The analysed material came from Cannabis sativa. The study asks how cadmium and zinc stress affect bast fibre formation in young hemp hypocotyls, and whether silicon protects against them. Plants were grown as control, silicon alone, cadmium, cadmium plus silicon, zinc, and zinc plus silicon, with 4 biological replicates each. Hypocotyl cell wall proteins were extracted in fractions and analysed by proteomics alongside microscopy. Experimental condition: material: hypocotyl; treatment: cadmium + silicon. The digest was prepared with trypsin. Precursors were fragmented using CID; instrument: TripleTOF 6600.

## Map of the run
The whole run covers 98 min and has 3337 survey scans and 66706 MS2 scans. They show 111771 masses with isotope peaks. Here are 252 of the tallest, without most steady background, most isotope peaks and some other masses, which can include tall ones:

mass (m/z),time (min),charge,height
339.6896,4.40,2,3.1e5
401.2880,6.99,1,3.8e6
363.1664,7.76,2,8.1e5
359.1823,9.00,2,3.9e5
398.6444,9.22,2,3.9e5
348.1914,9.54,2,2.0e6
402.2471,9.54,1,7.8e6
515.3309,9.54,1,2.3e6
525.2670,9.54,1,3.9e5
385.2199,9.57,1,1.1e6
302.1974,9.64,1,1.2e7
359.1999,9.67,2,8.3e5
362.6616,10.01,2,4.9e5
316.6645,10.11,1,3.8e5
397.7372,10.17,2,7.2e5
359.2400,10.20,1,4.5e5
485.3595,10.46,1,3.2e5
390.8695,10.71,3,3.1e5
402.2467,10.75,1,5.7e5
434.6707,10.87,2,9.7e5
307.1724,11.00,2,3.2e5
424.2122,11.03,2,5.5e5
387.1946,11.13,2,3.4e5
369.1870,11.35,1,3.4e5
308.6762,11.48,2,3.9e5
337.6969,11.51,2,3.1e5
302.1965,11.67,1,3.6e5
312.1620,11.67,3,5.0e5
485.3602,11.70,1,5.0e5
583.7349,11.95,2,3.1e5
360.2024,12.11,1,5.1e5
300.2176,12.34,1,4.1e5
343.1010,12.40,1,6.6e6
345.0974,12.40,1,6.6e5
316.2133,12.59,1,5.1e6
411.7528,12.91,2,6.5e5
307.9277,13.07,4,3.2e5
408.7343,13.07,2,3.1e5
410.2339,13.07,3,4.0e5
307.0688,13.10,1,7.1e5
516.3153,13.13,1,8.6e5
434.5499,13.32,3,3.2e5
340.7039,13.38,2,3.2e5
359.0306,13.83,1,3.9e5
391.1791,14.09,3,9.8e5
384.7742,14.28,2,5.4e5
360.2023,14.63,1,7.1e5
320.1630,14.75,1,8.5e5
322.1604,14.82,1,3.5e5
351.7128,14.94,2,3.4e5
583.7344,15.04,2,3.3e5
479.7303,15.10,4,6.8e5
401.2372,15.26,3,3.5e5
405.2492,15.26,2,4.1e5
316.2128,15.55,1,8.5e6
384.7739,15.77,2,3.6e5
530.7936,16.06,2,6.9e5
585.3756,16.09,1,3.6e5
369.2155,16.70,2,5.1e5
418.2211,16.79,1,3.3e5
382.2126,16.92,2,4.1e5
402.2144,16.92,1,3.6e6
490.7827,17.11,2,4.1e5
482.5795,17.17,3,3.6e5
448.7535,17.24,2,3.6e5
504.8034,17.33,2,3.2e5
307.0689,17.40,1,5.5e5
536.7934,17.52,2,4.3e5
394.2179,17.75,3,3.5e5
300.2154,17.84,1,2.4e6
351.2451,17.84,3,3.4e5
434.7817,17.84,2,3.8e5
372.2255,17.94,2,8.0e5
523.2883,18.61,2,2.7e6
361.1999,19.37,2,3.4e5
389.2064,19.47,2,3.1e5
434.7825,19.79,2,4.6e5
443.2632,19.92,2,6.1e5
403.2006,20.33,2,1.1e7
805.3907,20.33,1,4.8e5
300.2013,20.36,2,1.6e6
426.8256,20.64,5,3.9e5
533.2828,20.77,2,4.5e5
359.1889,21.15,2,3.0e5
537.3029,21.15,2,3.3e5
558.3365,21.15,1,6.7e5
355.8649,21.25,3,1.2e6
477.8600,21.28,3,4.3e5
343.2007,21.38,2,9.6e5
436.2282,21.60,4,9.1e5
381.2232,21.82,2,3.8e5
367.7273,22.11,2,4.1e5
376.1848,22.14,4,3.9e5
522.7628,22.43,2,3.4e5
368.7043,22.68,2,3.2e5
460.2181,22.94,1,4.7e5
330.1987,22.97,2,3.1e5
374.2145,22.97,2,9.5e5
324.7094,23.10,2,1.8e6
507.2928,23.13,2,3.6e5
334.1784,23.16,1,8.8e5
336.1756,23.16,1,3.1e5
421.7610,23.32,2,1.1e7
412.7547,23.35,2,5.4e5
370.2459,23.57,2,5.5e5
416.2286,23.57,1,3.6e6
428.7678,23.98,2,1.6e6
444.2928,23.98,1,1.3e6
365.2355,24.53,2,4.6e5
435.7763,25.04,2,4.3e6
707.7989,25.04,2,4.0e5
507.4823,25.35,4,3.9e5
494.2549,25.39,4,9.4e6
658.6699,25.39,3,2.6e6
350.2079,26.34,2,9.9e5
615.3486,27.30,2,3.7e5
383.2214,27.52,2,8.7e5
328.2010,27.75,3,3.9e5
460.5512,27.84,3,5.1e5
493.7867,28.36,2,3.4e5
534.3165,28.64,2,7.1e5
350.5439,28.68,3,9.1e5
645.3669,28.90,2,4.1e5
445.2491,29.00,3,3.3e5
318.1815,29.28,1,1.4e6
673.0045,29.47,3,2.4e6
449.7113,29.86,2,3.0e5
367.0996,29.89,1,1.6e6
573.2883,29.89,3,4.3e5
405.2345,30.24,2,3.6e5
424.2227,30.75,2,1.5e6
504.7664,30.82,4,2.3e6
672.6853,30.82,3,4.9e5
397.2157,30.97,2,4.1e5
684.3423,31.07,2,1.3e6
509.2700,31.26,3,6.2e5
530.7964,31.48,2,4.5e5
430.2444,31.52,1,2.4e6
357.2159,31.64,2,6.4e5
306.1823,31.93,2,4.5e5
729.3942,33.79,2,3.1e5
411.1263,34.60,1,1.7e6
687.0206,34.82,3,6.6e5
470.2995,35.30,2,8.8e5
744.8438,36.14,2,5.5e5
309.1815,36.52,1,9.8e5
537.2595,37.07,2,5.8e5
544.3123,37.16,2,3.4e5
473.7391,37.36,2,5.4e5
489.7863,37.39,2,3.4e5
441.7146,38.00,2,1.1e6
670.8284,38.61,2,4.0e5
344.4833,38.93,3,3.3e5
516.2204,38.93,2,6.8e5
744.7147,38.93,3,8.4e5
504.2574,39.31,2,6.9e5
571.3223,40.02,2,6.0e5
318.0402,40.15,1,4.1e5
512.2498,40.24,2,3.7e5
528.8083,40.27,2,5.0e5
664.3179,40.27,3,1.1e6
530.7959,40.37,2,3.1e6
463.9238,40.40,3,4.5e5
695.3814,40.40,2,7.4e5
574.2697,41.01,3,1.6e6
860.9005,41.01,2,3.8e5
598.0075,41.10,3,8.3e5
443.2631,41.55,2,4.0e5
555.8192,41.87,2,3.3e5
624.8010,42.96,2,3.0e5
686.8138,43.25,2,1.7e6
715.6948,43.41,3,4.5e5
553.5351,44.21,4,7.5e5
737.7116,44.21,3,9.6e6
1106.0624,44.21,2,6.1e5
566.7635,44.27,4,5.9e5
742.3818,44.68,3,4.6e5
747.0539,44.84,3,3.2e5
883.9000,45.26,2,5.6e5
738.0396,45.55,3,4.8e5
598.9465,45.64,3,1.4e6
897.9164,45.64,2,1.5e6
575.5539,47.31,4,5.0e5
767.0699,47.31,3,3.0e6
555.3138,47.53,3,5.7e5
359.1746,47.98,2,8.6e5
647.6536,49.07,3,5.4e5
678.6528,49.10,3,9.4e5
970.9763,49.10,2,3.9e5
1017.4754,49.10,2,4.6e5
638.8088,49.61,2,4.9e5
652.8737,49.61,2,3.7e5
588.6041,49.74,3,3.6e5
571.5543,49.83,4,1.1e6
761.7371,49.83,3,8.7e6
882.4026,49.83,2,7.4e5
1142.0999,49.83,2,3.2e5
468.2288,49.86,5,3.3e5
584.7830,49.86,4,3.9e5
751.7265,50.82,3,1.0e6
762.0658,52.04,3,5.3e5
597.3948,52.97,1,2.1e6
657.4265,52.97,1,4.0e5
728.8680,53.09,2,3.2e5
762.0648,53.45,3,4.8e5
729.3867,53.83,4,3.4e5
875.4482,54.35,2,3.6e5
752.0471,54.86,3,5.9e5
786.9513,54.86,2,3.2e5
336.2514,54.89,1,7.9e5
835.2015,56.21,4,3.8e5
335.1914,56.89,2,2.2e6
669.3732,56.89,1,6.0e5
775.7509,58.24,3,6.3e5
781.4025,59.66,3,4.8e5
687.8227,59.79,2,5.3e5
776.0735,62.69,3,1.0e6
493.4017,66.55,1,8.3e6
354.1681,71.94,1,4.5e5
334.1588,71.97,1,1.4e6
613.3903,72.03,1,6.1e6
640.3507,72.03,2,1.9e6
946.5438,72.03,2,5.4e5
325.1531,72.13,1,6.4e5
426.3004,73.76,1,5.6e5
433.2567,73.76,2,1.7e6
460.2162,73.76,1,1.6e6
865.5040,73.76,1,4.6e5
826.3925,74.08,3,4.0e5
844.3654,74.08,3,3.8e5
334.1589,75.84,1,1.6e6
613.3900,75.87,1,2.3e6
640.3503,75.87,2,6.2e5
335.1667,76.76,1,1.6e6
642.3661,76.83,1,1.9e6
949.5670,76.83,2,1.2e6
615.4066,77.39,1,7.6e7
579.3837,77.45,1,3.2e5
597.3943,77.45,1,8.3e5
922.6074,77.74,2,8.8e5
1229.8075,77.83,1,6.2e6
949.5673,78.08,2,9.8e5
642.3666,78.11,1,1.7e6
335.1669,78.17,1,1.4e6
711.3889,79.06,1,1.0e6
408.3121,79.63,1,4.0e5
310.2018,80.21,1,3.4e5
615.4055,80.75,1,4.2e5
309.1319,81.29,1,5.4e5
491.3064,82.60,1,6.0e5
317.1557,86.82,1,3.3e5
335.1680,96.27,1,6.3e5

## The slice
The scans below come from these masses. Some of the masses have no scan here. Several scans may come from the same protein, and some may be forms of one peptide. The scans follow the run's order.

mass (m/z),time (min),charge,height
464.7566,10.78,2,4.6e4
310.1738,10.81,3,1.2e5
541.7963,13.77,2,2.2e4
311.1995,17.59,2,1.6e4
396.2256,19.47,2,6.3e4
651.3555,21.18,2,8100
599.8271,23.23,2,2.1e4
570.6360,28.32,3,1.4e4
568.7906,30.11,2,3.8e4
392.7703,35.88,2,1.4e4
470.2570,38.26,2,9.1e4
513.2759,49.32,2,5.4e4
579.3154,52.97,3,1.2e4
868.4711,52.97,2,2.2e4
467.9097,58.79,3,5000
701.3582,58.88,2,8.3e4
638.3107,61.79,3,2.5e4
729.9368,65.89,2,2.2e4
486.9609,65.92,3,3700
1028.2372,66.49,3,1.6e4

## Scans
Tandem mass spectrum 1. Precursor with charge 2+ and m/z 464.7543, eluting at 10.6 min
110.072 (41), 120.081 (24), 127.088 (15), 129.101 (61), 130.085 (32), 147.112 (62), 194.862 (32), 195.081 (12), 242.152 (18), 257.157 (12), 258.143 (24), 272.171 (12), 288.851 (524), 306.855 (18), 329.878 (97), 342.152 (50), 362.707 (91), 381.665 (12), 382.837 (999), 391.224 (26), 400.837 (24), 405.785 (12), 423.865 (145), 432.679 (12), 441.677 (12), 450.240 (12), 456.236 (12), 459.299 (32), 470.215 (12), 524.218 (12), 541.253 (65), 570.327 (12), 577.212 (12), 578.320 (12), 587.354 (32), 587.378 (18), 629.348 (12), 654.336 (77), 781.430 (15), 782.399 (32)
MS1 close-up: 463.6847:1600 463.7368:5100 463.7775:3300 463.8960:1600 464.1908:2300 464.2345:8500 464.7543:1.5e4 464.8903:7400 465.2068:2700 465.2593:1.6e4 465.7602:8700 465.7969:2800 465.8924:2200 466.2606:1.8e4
Sequence: FGHQALQK - 99%
Marked peaks: {"y6++": 362.707, "b6+": 654.336, "b5+": 541.253, "y1+": 147.112, "y1-H2O+": 129.101, "b3+": 342.152, "imm(H)": 110.072, "y1-NH3+": 130.085, "y4+": 459.299, "y5+": 587.354, "b7+": 782.399, "y7++": 391.224, "imm(F)": 120.081, "y2-NH3+": 258.143, "y7+": 781.430, "precursor-NH3++": 456.236, "b4+": 470.215, "b5-NH3+": 524.218, "y5-NH3+": 570.327}

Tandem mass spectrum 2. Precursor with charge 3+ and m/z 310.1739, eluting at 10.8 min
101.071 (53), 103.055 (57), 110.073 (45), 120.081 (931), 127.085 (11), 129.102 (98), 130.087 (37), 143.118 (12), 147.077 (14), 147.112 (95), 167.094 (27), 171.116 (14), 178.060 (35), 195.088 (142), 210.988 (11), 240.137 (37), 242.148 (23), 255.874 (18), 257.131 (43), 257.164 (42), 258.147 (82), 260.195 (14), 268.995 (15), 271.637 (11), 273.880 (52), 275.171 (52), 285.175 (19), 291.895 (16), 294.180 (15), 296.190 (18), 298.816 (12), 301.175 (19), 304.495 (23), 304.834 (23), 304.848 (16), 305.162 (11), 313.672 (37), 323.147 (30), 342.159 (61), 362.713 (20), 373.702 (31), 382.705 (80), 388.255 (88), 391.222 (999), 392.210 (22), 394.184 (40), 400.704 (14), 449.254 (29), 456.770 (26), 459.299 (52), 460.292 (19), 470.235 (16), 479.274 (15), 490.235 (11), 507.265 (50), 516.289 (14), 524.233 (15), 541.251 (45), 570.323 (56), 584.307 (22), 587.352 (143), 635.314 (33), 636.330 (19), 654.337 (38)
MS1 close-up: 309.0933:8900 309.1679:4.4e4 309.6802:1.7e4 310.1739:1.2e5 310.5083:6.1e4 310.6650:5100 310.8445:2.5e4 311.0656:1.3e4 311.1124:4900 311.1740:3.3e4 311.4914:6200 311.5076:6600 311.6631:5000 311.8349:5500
Same neutral mass as scan 1, at another charge and at about the same time. Recurring here: scan 1's b3+, b5+, b6+, y1+, y4+, y5+, y6++ and y7++.
Sequence: FGHQALQK - 99%
Marked peaks: {"y7++": 391.222, "imm(F)": 120.081, "y5+": 587.352, "internal GH": 195.088, "y1-H2O+": 129.102, "y1+": 147.112, "y3+": 388.255, "y2-NH3+": 258.147, "y7-NH3++": 382.705, "b3+": 342.159, "y5-NH3+": 570.323, "imm(Q)": 101.071, "y4+": 459.299, "y2+": 275.171, "imm(H)": 110.073, "b5+": 541.251, "internal GHQA": 394.184, "b6+": 654.337, "y1-NH3+": 130.087, "internal GHQ": 323.147, "internal GH-CO": 167.094, "precursor-NH3+++": 304.495, "y6++": 362.713, "b6-H2O+": 636.330, "y5++": 294.180, "b5-NH3+": 524.233}

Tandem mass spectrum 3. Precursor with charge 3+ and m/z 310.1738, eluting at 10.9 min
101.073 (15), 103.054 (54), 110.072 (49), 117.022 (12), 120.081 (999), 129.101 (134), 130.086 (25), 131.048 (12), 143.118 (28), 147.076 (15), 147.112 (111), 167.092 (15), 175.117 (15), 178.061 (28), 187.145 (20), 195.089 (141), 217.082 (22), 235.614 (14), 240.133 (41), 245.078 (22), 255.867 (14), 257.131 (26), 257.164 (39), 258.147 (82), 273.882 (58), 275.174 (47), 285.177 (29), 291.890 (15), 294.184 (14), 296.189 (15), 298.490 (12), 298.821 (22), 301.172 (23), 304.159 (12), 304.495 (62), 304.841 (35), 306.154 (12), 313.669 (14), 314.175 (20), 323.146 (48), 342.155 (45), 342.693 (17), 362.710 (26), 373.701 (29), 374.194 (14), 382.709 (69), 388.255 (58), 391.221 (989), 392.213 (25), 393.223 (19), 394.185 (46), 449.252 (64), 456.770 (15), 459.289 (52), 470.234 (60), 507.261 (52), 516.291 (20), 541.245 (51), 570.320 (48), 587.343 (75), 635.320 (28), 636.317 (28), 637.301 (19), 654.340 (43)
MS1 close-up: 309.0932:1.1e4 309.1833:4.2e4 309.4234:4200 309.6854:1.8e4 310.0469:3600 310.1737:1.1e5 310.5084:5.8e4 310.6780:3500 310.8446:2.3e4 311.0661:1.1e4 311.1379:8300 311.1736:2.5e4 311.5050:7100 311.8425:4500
The same precursor as scan 2 and at about the same time. Shared peaks include that scan's y1+, y2+, y3+, y4+, y5+, y5++, y6++ and y7++.
Sequence: FGHQALQK - 99%
Marked peaks: {"imm(F)": 120.081, "y7++": 391.221, "internal GH": 195.089, "y1-H2O+": 129.101, "y1+": 147.112, "y2-NH3+": 258.147, "y5+": 587.343, "y7-NH3++": 382.709, "precursor-NH3+++": 304.495, "y3+": 388.255, "y4+": 459.289, "b5+": 541.245, "imm(H)": 110.072, "internal GHQ": 323.146, "y5-NH3+": 570.320, "y2+": 275.174, "internal GHQA": 394.185, "b3+": 342.155, "b6+": 654.340, "y2-H2O+": 257.164, "b6-H2O+": 636.317, "y6++": 362.710, "y1-NH3+": 130.086, "b6-NH3+": 637.301, "internal GH-CO": 167.092, "b4++": 235.614, "y5++": 294.184}

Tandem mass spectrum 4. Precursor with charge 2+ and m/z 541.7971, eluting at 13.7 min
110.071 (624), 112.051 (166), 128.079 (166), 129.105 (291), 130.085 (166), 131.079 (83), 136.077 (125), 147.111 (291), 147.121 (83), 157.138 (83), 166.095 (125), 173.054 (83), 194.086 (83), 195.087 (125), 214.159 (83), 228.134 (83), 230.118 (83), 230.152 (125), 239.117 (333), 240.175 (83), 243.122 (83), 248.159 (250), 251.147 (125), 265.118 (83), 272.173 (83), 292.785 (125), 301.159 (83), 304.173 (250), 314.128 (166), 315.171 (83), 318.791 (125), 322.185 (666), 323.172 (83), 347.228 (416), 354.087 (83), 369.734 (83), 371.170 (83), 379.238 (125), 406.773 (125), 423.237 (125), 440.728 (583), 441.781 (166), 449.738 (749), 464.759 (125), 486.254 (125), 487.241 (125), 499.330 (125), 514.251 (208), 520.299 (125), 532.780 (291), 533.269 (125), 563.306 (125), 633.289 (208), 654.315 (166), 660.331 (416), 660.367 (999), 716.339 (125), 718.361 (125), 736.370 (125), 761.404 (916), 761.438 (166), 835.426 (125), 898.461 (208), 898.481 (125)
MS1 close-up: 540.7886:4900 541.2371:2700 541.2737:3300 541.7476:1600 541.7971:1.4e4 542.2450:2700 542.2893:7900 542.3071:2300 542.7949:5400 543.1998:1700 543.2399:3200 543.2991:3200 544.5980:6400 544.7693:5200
Sequence: ALHTPTDVTK - 99%
Marked peaks: {"y6+": 660.367, "y7+": 761.404, "y8++": 449.738, "b3+": 322.185, "imm(H)": 110.071, "y8-H2O++": 440.728, "y3+": 347.228, "y1+": 147.111, "precursor-H2O++": 532.780, "y2+": 248.159, "b3-H2O+": 304.173, "internal PTDVT": 514.251, "y8+": 898.461, "y1-NH3+": 130.085, "y2-H2O+": 230.152, "b4+": 423.237, "y5+": 563.306, "b7-H2O+": 718.361, "b7+": 736.370, "b8+": 835.426}

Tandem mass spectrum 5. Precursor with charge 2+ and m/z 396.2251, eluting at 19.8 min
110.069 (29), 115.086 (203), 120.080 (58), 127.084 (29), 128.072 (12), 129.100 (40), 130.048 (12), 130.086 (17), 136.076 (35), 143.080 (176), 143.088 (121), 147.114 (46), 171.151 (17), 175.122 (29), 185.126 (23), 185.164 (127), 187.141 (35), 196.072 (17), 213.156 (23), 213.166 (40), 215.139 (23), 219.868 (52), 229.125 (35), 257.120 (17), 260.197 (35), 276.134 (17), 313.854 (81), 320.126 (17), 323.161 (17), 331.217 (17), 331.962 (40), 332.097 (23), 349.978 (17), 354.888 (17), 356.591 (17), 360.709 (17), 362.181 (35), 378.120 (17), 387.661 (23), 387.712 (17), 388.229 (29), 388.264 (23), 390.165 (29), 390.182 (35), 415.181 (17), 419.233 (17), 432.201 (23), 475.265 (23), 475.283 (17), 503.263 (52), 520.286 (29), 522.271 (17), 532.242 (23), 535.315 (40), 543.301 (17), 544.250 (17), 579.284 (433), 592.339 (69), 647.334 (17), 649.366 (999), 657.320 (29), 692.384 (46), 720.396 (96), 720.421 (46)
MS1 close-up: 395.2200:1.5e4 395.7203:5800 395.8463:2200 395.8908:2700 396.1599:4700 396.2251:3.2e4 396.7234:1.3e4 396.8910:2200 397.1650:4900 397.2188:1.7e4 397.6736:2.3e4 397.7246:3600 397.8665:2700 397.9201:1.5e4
Sequence: AAGGFGAIK - 99%
Marked peaks: {"y7+": 649.366, "a2+": 115.086, "b2+": 143.080, "y8+": 720.396, "y6+": 592.339, "imm(F)": 120.080, "y1+": 147.114, "y1-H2O+": 129.100, "y5+": 535.315, "a4+": 229.125, "y2+": 260.197, "internal AI": 185.126, "b7+": 532.242, "y1-NH3+": 130.086, "b4+": 257.120, "y8++": 360.709, "precursor-NH3++": 387.712}

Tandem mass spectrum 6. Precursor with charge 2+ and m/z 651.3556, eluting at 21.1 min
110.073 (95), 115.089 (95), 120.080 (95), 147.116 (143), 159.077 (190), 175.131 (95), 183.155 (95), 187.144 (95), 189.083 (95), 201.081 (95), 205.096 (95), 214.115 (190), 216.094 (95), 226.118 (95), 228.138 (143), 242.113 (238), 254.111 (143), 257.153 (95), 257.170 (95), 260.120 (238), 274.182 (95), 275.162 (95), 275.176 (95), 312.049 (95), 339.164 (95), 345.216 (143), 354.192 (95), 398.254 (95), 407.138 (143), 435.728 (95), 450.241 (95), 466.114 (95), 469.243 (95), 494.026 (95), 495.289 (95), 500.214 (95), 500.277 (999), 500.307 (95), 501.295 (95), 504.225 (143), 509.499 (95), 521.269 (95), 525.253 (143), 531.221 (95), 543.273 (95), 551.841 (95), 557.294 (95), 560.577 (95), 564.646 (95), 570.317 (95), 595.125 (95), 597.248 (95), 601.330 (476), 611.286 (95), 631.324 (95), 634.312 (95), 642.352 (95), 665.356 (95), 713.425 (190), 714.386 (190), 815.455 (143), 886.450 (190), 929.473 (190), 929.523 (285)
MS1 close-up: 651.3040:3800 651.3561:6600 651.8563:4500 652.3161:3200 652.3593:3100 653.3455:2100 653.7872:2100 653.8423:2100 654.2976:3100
Sequence: TGTLNTLTPQQK - 99%
Marked peaks: {"y4+": 500.277, "y5+": 601.330, "y8+": 929.523, "b3-H2O+": 242.113, "b3+": 260.120, "b2+": 159.077, "y1+": 147.116, "y7+": 815.455, "y2+": 275.176, "b5-H2O+": 469.243, "precursor-H2O++": 642.352}

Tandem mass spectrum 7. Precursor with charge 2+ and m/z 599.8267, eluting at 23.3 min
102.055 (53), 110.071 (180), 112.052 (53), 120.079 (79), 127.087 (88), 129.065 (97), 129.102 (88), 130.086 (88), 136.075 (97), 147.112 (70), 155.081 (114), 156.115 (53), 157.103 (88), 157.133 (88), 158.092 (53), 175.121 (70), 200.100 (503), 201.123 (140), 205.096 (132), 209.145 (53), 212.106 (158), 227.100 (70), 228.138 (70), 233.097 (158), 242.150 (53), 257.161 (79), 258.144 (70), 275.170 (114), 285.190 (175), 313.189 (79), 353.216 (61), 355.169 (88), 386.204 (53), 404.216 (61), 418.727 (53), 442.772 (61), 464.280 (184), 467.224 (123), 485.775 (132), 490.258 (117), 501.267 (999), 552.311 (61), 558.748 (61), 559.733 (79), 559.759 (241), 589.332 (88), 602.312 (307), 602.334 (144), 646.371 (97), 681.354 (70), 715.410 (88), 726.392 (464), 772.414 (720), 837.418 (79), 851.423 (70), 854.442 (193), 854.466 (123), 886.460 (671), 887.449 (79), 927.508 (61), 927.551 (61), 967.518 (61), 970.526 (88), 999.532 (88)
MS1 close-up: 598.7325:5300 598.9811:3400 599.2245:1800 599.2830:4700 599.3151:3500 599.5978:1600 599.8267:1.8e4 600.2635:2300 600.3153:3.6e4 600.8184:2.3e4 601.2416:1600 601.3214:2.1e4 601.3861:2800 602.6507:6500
Sequence: AGALNGLTPEQK - 99%
Marked peaks: {"y4+": 501.267, "y7+": 772.414, "y8+": 886.460, "b3+": 200.100, "y5+": 602.312, "a4+": 285.190, "b6-NH3+": 467.224, "y2+": 275.170, "b2+": 129.065, "y1-H2O+": 129.102, "y1-NH3+": 130.086, "y6+": 715.410, "y9+": 999.532, "y2-H2O+": 257.161, "b4+": 313.189, "y1+": 147.112, "internal PE": 227.100, "y2-NH3+": 258.144, "b8-NH3+": 681.354, "y3+": 404.216, "imm(E)": 102.055, "internal GAL": 242.150, "y3-H2O+": 386.204}

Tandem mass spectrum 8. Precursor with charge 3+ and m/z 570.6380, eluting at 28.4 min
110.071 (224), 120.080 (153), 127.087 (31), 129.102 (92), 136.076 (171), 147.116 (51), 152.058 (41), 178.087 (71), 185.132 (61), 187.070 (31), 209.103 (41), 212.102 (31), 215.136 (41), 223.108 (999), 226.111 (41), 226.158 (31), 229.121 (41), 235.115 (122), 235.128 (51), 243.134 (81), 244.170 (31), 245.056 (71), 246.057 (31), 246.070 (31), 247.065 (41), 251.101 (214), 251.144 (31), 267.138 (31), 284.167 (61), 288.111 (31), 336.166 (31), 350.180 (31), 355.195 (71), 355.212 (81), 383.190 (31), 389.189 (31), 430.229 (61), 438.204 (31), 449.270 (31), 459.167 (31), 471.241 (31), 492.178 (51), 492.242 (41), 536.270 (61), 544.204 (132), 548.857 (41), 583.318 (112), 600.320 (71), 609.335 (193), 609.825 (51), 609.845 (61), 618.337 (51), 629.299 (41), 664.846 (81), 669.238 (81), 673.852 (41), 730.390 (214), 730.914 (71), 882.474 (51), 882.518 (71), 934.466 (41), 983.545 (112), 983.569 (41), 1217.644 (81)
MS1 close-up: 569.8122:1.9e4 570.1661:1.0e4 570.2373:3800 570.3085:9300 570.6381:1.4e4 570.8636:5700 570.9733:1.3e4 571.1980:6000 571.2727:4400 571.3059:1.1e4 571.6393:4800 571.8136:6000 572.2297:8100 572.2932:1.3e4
Sequence: SYLEPHTSLVLDAHK - 50%; else SYLEPHTSIVLDAHK - 50%
These differ only by I and L, which have the same mass.
Marked peaks, assuming the first: {"a2+": 223.108, "imm(H)": 110.071, "b2+": 251.101, "y13++": 730.390, "y11++": 609.335, "imm(Y)": 136.076, "internal PH": 235.115, "y5+": 583.318, "y9+": 983.545, "y1-H2O+": 129.102, "internal LE": 243.134, "y3+": 355.212, "y12-H2O++": 664.846, "y11+": 1217.644, "y11-H2O++": 600.320, "y8+": 882.518, "y2+": 284.167, "internal AH": 209.103, "internal LE-CO": 215.136, "y12++": 673.852, "internal DA": 187.070, "y2-NH3+": 267.138, "internal PHT": 336.166}

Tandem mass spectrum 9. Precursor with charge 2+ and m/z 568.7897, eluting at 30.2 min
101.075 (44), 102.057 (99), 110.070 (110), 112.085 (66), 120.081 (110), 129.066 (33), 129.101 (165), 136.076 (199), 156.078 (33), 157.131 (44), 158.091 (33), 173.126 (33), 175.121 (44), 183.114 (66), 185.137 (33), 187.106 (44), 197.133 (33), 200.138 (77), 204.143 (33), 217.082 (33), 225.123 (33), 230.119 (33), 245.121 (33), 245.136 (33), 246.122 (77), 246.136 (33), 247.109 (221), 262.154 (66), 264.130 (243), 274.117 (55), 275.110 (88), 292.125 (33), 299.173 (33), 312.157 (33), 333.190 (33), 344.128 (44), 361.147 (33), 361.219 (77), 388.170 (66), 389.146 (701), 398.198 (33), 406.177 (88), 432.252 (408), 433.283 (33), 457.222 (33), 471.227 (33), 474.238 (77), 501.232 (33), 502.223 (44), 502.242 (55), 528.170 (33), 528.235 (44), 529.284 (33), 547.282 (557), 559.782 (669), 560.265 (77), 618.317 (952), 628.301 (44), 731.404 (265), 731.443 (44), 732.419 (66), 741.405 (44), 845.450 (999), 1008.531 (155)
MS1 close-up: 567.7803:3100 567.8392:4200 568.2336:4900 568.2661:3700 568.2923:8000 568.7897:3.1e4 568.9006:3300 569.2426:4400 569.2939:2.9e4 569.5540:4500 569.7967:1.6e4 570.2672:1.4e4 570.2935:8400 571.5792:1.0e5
Sequence: QYNLADAVSR - 99%
Marked peaks: {"y8+": 845.450, "y6+": 618.317, "b3-NH3+": 389.146, "precursor-H2O++": 559.782, "y5+": 547.282, "y4+": 432.252, "y7+": 731.404, "a2+": 264.130, "imm(Y)": 136.076, "y9+": 1008.531, "b3+": 406.177, "y3+": 361.219, "precursor-NH3++": 560.265, "imm(R-NH3)": 112.085, "y2+": 262.154, "b2-H2O+": 274.117, "y1+": 175.121, "internal VS": 187.106, "b4-NH3+": 502.223, "y1-NH3+": 158.091, "y2-NH3+": 245.121, "b2+": 292.125, "internal NLA": 299.173}

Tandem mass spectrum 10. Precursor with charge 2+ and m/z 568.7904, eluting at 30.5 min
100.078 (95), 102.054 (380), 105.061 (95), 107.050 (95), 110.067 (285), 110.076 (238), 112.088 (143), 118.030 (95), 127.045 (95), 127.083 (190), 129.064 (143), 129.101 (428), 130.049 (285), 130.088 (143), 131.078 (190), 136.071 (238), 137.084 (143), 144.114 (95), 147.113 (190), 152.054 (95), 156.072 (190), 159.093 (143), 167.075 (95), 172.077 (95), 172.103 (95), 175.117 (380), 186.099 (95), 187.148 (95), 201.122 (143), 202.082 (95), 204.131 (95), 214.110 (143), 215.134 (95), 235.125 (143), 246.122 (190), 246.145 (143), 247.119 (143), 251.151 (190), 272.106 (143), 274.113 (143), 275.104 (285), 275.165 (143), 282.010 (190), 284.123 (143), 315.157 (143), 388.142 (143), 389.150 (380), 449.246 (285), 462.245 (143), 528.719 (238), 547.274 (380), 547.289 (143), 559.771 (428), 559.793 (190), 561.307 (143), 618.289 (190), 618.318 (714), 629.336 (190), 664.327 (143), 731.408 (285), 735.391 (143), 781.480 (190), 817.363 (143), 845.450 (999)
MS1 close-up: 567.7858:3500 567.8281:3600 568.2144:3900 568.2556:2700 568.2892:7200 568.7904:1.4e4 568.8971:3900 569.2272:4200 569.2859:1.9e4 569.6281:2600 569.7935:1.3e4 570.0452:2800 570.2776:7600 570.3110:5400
Same precursor as scan 9 and at about the same time. Recurring here: scan 9's y1+, y5+, y6+, y7+ and y8+.
Sequence: QYNLADAVSR - 98%
Marked peaks: {"y8+": 845.450, "y6+": 618.318, "y1+": 175.117, "b3-NH3+": 389.150, "b2-NH3+": 275.104, "y7+": 731.408, "precursor-H2O++": 559.793, "imm(R-NH3)": 112.088, "b2-H2O+": 274.113, "y5+": 547.289}

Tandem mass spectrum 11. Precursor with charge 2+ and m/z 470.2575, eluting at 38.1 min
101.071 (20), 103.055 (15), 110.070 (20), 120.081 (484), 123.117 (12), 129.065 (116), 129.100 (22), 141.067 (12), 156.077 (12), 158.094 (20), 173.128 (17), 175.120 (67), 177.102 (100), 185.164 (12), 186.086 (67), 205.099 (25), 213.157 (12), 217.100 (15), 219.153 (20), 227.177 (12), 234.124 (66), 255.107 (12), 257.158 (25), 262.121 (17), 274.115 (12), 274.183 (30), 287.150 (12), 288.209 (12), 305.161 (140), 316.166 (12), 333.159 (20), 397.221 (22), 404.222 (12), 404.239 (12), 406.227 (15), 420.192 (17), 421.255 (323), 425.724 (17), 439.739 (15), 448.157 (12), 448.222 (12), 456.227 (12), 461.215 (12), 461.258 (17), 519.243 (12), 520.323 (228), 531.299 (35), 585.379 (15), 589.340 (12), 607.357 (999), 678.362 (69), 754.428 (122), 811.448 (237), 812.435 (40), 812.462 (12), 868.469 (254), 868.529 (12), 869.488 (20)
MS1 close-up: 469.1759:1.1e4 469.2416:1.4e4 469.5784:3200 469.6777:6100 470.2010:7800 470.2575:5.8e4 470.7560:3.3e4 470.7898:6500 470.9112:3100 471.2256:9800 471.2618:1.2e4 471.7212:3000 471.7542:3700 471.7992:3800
Sequence: AGGFSVFVR - 99%
Marked peaks: {"y5+": 607.357, "imm(F)": 120.081, "y3+": 421.255, "y8+": 868.469, "y7+": 811.448, "y4+": 520.323, "a4+": 305.161, "y6+": 754.428, "b2+": 129.065, "internal GF-CO": 177.102, "b3+": 186.086, "y1+": 175.120, "y2+": 274.183, "internal GF": 205.099, "y2-NH3+": 257.158, "y7-H2O++": 397.221, "a2+": 101.071, "a3+": 158.094, "b4+": 333.159, "internal GGF": 262.121, "b5+": 420.192, "y8-H2O++": 425.724, "precursor-H2O++": 461.258, "y7++": 406.227, "y3-NH3+": 404.222, "y5-H2O+": 589.340}

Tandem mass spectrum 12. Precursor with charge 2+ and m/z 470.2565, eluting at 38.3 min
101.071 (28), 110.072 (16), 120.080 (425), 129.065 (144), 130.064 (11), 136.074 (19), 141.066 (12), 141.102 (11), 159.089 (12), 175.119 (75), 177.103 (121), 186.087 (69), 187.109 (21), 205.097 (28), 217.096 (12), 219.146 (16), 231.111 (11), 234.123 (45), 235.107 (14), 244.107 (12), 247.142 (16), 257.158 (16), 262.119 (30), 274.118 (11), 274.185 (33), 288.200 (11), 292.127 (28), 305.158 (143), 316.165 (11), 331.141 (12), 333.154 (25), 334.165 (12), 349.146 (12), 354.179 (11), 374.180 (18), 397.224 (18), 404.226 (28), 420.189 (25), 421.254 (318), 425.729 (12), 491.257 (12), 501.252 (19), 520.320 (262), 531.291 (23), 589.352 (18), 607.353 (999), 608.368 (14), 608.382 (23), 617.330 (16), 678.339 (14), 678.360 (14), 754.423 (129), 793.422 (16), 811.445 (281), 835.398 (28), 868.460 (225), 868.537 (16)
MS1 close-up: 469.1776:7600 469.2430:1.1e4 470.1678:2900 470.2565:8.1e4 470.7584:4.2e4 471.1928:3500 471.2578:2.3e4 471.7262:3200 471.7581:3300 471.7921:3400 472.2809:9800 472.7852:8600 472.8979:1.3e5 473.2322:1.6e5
The same precursor as scan 11 and at about the same time. The peaks in common include scan 11's y1+, y2+, y3+, y4+, y5+, y6+, y7+ and y8+.
Sequence: AGGFSVFVR - 99%
Marked peaks: {"y5+": 607.353, "imm(F)": 120.080, "y3+": 421.254, "y7+": 811.445, "y4+": 520.320, "y8+": 868.460, "b2+": 129.065, "a4+": 305.158, "y6+": 754.423, "internal GF-CO": 177.103, "y1+": 175.119, "b3+": 186.087, "y2+": 274.185, "internal GGF": 262.119, "a2+": 101.071, "internal GF": 205.097, "internal GFS": 292.127, "y3-NH3+": 404.226, "b4+": 333.154, "b5+": 420.189, "internal SV": 187.109, "b6-H2O+": 501.252, "y7-H2O++": 397.224, "y5-H2O+": 589.352, "internal VF": 247.142, "y2-NH3+": 257.158, "y7-H2O+": 793.422, "internal FS": 235.107, "internal FS-H2O": 217.096, "y8-H2O++": 425.729, "internal GFS-H2O": 274.118}

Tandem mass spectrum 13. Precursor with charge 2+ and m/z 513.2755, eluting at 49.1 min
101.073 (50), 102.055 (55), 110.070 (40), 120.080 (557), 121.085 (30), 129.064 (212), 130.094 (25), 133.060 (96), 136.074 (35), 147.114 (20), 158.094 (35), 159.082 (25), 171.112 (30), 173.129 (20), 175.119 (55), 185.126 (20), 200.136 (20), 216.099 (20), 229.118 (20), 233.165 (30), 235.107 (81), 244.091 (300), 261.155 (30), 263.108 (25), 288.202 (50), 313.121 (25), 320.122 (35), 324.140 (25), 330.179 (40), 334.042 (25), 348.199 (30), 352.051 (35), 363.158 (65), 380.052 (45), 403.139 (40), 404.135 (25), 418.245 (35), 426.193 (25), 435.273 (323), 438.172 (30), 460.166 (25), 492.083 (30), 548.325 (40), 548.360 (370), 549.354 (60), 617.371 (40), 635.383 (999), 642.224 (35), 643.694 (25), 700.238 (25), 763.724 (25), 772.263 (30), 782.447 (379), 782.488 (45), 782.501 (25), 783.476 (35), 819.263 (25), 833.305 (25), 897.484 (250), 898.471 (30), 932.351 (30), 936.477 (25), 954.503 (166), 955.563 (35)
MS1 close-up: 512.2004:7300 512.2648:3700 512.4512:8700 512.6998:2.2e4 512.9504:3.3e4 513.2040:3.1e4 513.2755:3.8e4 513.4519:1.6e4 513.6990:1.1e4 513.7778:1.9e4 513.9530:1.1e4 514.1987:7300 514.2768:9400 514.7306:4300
Sequence: AGDFSLFIR - 99%
Marked peaks: {"y5+": 635.383, "imm(F)": 120.080, "y6+": 782.447, "y4+": 548.360, "y3+": 435.273, "b3+": 244.091, "y7+": 897.484, "b2+": 129.064, "y8+": 954.503, "internal FS": 235.107, "y1+": 175.119, "a2+": 101.073, "y2+": 288.202, "y5-H2O+": 617.371, "y1-NH3+": 158.094, "internal GDF": 320.122, "y3-NH3+": 418.245, "imm(F) isotope": 121.085, "y8-H2O+": 936.477, "a3+": 216.099}

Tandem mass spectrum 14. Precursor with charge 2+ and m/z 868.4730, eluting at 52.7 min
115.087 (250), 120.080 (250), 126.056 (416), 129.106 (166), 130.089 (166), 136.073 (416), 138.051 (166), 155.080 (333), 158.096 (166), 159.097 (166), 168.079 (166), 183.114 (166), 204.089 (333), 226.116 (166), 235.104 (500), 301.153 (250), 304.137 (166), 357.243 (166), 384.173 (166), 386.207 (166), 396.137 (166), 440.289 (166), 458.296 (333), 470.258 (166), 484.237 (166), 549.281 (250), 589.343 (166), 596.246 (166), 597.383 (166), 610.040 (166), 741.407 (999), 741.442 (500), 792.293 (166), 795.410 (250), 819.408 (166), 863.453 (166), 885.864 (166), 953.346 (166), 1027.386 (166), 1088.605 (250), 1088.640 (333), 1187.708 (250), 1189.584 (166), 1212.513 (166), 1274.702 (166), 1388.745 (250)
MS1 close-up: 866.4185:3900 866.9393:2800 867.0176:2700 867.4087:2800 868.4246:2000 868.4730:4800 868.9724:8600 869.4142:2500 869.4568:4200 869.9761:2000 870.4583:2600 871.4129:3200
Sequence: YALNSVSFIPADTPLK - 90%
Marked peaks: {"y7+": 741.407, "b2+": 235.104, "imm(Y)": 136.073, "y4+": 458.296, "imm(F)": 120.080, "y10+": 1088.605, "y13+": 1388.745, "y3+": 357.243, "y4-H2O+": 440.289, "y12+": 1274.702}

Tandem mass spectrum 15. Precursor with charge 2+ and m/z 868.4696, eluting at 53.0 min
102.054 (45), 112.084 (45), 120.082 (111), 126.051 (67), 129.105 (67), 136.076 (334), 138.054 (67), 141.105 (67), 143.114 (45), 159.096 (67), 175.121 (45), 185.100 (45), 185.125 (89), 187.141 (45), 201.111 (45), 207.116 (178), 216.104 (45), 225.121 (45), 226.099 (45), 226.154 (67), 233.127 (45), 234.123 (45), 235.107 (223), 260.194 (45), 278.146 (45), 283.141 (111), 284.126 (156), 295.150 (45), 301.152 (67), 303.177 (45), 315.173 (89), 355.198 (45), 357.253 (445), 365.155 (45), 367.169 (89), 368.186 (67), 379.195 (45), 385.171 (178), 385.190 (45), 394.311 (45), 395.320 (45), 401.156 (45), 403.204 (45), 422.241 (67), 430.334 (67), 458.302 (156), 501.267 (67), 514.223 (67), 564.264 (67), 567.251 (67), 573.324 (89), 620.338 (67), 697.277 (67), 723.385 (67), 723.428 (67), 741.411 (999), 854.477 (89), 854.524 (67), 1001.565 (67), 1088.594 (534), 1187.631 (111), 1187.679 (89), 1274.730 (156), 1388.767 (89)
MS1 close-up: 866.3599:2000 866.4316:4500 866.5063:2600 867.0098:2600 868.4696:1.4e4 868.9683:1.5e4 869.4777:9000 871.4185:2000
Same precursor as scan 14 and at about the same time. Shared peaks include scan 14's b2+, y4+, y7+, y10+ and y13+.
Sequence: YALNSVSFIPADTPLK - 99%
Marked peaks: {"y7+": 741.411, "y10+": 1088.594, "y3+": 357.253, "imm(Y)": 136.076, "b2+": 235.107, "a2+": 207.116, "internal PADT": 385.171, "y4+": 458.302, "imm(F)": 120.082, "internal NSV-H2O": 283.141, "y5+": 573.324, "y11+": 1187.679, "y13+": 1388.767, "internal NSV": 301.152, "y9+": 1001.565, "y2+": 260.194}

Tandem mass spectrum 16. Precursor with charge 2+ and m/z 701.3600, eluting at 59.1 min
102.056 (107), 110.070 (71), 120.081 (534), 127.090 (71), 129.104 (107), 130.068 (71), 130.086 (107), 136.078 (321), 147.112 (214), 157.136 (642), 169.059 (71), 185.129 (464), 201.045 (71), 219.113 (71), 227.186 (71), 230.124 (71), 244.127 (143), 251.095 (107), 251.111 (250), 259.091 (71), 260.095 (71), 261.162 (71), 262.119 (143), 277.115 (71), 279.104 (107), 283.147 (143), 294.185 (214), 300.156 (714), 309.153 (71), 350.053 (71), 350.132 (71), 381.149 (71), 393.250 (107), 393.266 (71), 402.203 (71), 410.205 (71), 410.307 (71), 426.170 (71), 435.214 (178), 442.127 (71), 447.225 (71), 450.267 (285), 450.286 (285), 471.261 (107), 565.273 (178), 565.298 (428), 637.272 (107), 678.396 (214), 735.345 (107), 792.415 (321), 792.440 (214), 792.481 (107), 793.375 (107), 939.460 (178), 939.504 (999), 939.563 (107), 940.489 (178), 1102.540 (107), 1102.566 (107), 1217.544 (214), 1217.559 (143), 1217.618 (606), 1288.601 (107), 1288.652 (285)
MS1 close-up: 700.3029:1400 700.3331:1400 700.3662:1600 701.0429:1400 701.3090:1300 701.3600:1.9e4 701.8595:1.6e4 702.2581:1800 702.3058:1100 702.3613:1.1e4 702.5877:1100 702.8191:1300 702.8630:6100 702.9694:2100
Sequence: LADYFNIDGVFK - 99%
Marked peaks: {"y8+": 939.504, "b3+": 300.156, "a2+": 157.136, "imm(F)": 120.081, "b2+": 185.129, "y5+": 565.298, "imm(Y)": 136.078, "y7+": 792.415, "y4+": 450.267, "y1+": 147.112, "y2+": 294.185, "internal FN": 262.119, "y1-H2O+": 129.104, "y1-NH3+": 130.086, "y3+": 393.250, "y9+": 1102.566, "y11+": 1288.601, "internal DYF": 426.170}

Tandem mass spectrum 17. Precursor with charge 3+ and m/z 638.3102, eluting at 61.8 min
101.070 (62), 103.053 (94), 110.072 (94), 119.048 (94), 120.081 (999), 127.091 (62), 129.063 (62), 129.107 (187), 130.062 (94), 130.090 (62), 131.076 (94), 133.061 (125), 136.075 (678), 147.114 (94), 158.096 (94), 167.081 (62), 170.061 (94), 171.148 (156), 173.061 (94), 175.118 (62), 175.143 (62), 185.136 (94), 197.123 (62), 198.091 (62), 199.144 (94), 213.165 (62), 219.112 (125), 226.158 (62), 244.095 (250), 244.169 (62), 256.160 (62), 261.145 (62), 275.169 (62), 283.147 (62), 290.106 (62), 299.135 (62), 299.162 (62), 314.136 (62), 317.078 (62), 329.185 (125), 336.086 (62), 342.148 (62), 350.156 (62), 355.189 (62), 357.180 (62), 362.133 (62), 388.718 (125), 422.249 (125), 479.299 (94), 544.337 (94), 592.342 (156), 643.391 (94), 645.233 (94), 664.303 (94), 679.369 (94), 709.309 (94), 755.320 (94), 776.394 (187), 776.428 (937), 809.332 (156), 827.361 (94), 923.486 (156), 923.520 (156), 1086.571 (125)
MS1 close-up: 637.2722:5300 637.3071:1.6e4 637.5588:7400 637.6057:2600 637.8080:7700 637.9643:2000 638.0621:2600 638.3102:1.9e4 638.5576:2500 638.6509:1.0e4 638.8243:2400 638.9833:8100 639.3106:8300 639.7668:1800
Sequence: DQIGSYYYFPSLGFQK - 99%
Marked peaks: {"imm(F)": 120.081, "y7+": 776.428, "imm(Y)": 136.075, "b2+": 244.095, "y5+": 592.342, "b7-H2O+": 809.332, "y8+": 923.486, "a3+": 329.185, "y7++": 388.718, "y9+": 1086.571, "y1+": 147.114, "b6+": 664.303, "y6+": 679.369, "b7+": 827.361, "imm(Q)": 101.070, "y2+": 275.169, "b3+": 357.180}

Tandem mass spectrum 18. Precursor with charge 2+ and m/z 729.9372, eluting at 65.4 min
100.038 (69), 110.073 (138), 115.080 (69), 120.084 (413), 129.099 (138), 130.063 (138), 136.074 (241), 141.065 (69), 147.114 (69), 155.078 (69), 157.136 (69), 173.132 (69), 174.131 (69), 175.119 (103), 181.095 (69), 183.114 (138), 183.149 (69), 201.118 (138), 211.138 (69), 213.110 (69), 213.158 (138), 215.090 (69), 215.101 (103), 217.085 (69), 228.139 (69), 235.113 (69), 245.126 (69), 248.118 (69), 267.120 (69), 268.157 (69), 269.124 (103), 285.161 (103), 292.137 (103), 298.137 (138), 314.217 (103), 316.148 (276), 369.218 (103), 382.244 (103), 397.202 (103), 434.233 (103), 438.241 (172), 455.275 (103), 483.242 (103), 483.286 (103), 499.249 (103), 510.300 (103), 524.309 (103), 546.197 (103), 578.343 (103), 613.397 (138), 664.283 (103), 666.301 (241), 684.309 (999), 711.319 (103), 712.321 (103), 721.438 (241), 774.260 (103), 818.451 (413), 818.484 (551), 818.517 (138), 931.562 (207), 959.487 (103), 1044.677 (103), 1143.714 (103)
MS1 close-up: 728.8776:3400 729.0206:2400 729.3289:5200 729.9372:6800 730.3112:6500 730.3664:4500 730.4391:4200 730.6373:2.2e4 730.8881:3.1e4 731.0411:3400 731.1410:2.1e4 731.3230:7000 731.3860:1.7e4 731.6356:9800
Sequence: VDTVLLPLGIFGSK - 99%
Marked peaks: {"y8+": 818.484, "imm(F)": 120.084, "b3+": 316.148, "y7+": 721.438, "y9+": 931.562, "y4+": 438.241, "b3-H2O+": 298.137, "b2+": 215.101, "b4-H2O+": 397.202, "b5-H2O+": 510.300, "y11+": 1143.714, "y1+": 147.114}

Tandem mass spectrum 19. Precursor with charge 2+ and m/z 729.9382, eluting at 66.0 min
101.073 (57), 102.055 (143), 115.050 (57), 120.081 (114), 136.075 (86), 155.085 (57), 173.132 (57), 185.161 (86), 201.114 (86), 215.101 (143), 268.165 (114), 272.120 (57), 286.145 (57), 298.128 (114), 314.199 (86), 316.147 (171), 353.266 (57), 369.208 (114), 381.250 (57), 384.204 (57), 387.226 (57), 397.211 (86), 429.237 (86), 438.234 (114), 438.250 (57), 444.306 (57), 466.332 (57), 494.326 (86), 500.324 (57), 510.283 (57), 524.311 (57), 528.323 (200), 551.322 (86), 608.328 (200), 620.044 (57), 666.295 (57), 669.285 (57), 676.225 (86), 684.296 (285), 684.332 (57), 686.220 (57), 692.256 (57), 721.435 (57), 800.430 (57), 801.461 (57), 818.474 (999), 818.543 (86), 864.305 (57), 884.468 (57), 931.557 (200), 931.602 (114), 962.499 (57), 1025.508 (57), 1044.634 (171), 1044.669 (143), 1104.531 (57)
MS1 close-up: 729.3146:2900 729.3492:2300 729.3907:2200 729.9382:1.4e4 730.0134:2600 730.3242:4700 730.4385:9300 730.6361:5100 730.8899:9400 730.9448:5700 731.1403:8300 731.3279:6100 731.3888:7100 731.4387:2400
The same precursor as scan 18. Shared peaks include scan 18's b2+, b3+, y4+, y7+, y8+ and y9+.
Sequence: VDTVLLPLGIFGSK - 99%
Marked peaks: {"y8+": 818.474, "y6+": 608.328, "y9+": 931.557, "b3+": 316.147, "y10+": 1044.634, "b2+": 215.101, "imm(F)": 120.081, "internal PLG": 268.165, "y4+": 438.234, "b4-H2O+": 397.211, "y5+": 551.322, "internal LPLG": 381.250, "b5-H2O+": 510.283, "y7+": 721.435, "y8-NH3+": 801.461}

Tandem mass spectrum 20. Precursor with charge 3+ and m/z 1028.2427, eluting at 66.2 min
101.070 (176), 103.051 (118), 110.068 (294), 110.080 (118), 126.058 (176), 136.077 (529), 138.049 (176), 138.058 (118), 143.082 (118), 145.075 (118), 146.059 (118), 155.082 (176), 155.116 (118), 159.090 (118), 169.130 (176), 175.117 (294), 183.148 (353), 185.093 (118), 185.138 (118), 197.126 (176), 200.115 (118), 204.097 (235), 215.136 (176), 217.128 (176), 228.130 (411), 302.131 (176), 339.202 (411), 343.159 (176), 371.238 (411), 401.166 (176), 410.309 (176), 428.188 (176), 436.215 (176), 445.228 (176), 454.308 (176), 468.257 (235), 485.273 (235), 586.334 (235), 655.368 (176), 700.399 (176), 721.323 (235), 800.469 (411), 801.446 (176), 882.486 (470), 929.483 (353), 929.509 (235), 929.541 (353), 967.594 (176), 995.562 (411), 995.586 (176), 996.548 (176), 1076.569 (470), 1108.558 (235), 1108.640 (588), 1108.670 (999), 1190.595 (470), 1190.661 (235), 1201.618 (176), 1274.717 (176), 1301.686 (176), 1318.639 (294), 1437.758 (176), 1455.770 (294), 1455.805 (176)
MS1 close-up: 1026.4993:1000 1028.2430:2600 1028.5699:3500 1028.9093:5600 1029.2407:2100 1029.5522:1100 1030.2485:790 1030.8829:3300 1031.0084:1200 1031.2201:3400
Sequence: VQLLQYHILPSYVPLQNFETLTNPVR - 99%
Marked peaks: {"b9+": 1108.640, "imm(Y)": 136.077, "b7+": 882.486, "y9+": 1076.569, "y10+": 1190.595, "b2+": 228.130, "internal PLQ": 339.202, "y3+": 371.238, "y7+": 800.469, "b8+": 995.562, "imm(H)": 110.068, "y1+": 175.117, "y4-NH3+": 468.257, "y5+": 586.334, "y8+": 929.509, "imm(Q)": 101.070, "internal ETLT": 445.228, "b4+": 454.308, "b11-H2O+": 1274.717, "b12+": 1455.805}

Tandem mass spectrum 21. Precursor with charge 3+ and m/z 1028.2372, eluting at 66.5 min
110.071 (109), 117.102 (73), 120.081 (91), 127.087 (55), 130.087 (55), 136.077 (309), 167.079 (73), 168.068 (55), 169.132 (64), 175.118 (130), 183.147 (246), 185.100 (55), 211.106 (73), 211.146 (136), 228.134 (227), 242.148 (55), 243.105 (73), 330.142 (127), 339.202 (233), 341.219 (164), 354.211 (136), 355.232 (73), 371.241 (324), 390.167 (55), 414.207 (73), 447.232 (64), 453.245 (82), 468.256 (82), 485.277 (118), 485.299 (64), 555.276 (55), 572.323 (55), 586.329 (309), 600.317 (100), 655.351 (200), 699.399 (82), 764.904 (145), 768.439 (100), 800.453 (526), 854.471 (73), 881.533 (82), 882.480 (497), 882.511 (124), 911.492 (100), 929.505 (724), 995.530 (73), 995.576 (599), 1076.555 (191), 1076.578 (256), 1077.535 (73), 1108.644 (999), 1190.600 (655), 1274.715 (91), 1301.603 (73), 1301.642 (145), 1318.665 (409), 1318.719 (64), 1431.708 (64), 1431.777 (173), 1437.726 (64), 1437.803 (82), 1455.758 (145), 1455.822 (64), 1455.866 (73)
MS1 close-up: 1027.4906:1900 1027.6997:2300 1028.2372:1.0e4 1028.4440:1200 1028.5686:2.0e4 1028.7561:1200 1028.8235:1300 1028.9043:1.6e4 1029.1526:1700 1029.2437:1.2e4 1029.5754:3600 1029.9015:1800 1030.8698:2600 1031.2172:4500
The same precursor as scan 20 and at about the same time. Recurring here: that scan's b12+, y1+, y3+, y5+, y7+, y8+, y9+ and y10+.
Sequence: VQLLQYHILPSYVPLQNFETLTNPVR - 99%
Marked peaks: {"b9+": 1108.644, "y8+": 929.505, "y10+": 1190.600, "b8+": 995.576, "y7+": 800.453, "b7+": 882.480, "y11+": 1318.665, "y3+": 371.241, "imm(Y)": 136.077, "y5+": 586.329, "y9+": 1076.578, "internal PLQ": 339.202, "b2+": 228.134, "y12+": 1431.777, "b3+": 341.219, "y13++": 764.904, "y11-NH3+": 1301.642, "y3-NH3+": 354.211, "y1+": 175.118, "y4+": 485.277, "imm(H)": 110.071, "y8-H2O+": 911.492, "imm(F)": 120.081, "b11-H2O+": 1274.715, "internal PLQN": 453.245, "y4-NH3+": 468.256, "b12-H2O+": 1437.803, "b2-NH3+": 211.106, "internal QLL": 355.232, "b17-NH3++": 995.530, "b12+": 1455.822, "internal QL": 242.148}

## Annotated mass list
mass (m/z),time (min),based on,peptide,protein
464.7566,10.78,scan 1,FGHQALQK,L-ascorbate oxidase (A0A7J6EIS0)
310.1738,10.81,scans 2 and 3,FGHQALQK,L-ascorbate oxidase (A0A7J6EIS0)
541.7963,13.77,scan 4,ALHTPTDVTK,FAS1 domain-containing protein (A0A803PWM8)
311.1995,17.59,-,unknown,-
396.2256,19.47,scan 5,AAGGFGAIK,L-ascorbate oxidase (A0A7J6EIS0)
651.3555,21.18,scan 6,TGTLNTLTPQQK,FAS1 domain-containing protein (A0A7J6HAN1)
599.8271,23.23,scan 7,AGALNGLTPEQK,FAS1 domain-containing protein (A0A803PWM8)
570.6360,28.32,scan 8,SYLEPHTSLVLDAHK (I or L uncertain),glycerophosphodiester phosphodiesterase (A0A7J6HMR3)
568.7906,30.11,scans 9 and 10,QYNLADAVSR,L-ascorbate oxidase (A0A7J6EIS0)
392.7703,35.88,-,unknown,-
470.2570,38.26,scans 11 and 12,AGGFSVFVR,FAS1 domain-containing protein (A0A803PWM8)
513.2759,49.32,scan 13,AGDFSLFIR,a variant or close relative of FAS1 domain-containing protein (A0A7J6HAN1)
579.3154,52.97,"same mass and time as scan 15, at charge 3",YALNSVSFIPADTPLK,L-ascorbate oxidase (A0A7J6EIS0)
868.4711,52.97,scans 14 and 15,YALNSVSFIPADTPLK,L-ascorbate oxidase (A0A7J6EIS0)
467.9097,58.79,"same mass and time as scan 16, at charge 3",LADYFNIDGVFK,L-ascorbate oxidase (A0A7J6EIS0)
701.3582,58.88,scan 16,LADYFNIDGVFK,L-ascorbate oxidase (A0A7J6EIS0)
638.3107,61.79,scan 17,DQIGSYYYFPSLGFQK,L-ascorbate oxidase (A0A7J6EIS0)
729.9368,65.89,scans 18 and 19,VDTVLLPLGIFGSK,a variant or close relative of FAS1 domain-containing protein (A0A803PWM8)
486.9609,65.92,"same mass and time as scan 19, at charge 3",VDTVLLPLGIFGSK,a variant or close relative of FAS1 domain-containing protein (A0A803PWM8)
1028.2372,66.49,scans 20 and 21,VQLLQYHILPSYVPLQNFETLTNPVR,FAS1 domain-containing protein (A0A803PWM8)

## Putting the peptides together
- Scans 1, 2, 3, 5, 9, 10, 14, 15, 16 and 17: 6 peptides of L-ascorbate oxidase (F8388_007146, A0A7J6EIS0). These scans cover residues 121-145, 173-180, 367-394 and 460-469 of its 1442 residues.
- Scans 4, 7, 11, 12, 18, 19, 20 and 21: 5 peptides of FAS1 domain-containing protein (A0A803PWM8) or of its close relatives.
- Scans 6 and 13: 2 peptides of FAS1 domain-containing protein (G4B88_005322, A0A7J6HAN1) or of its close relatives.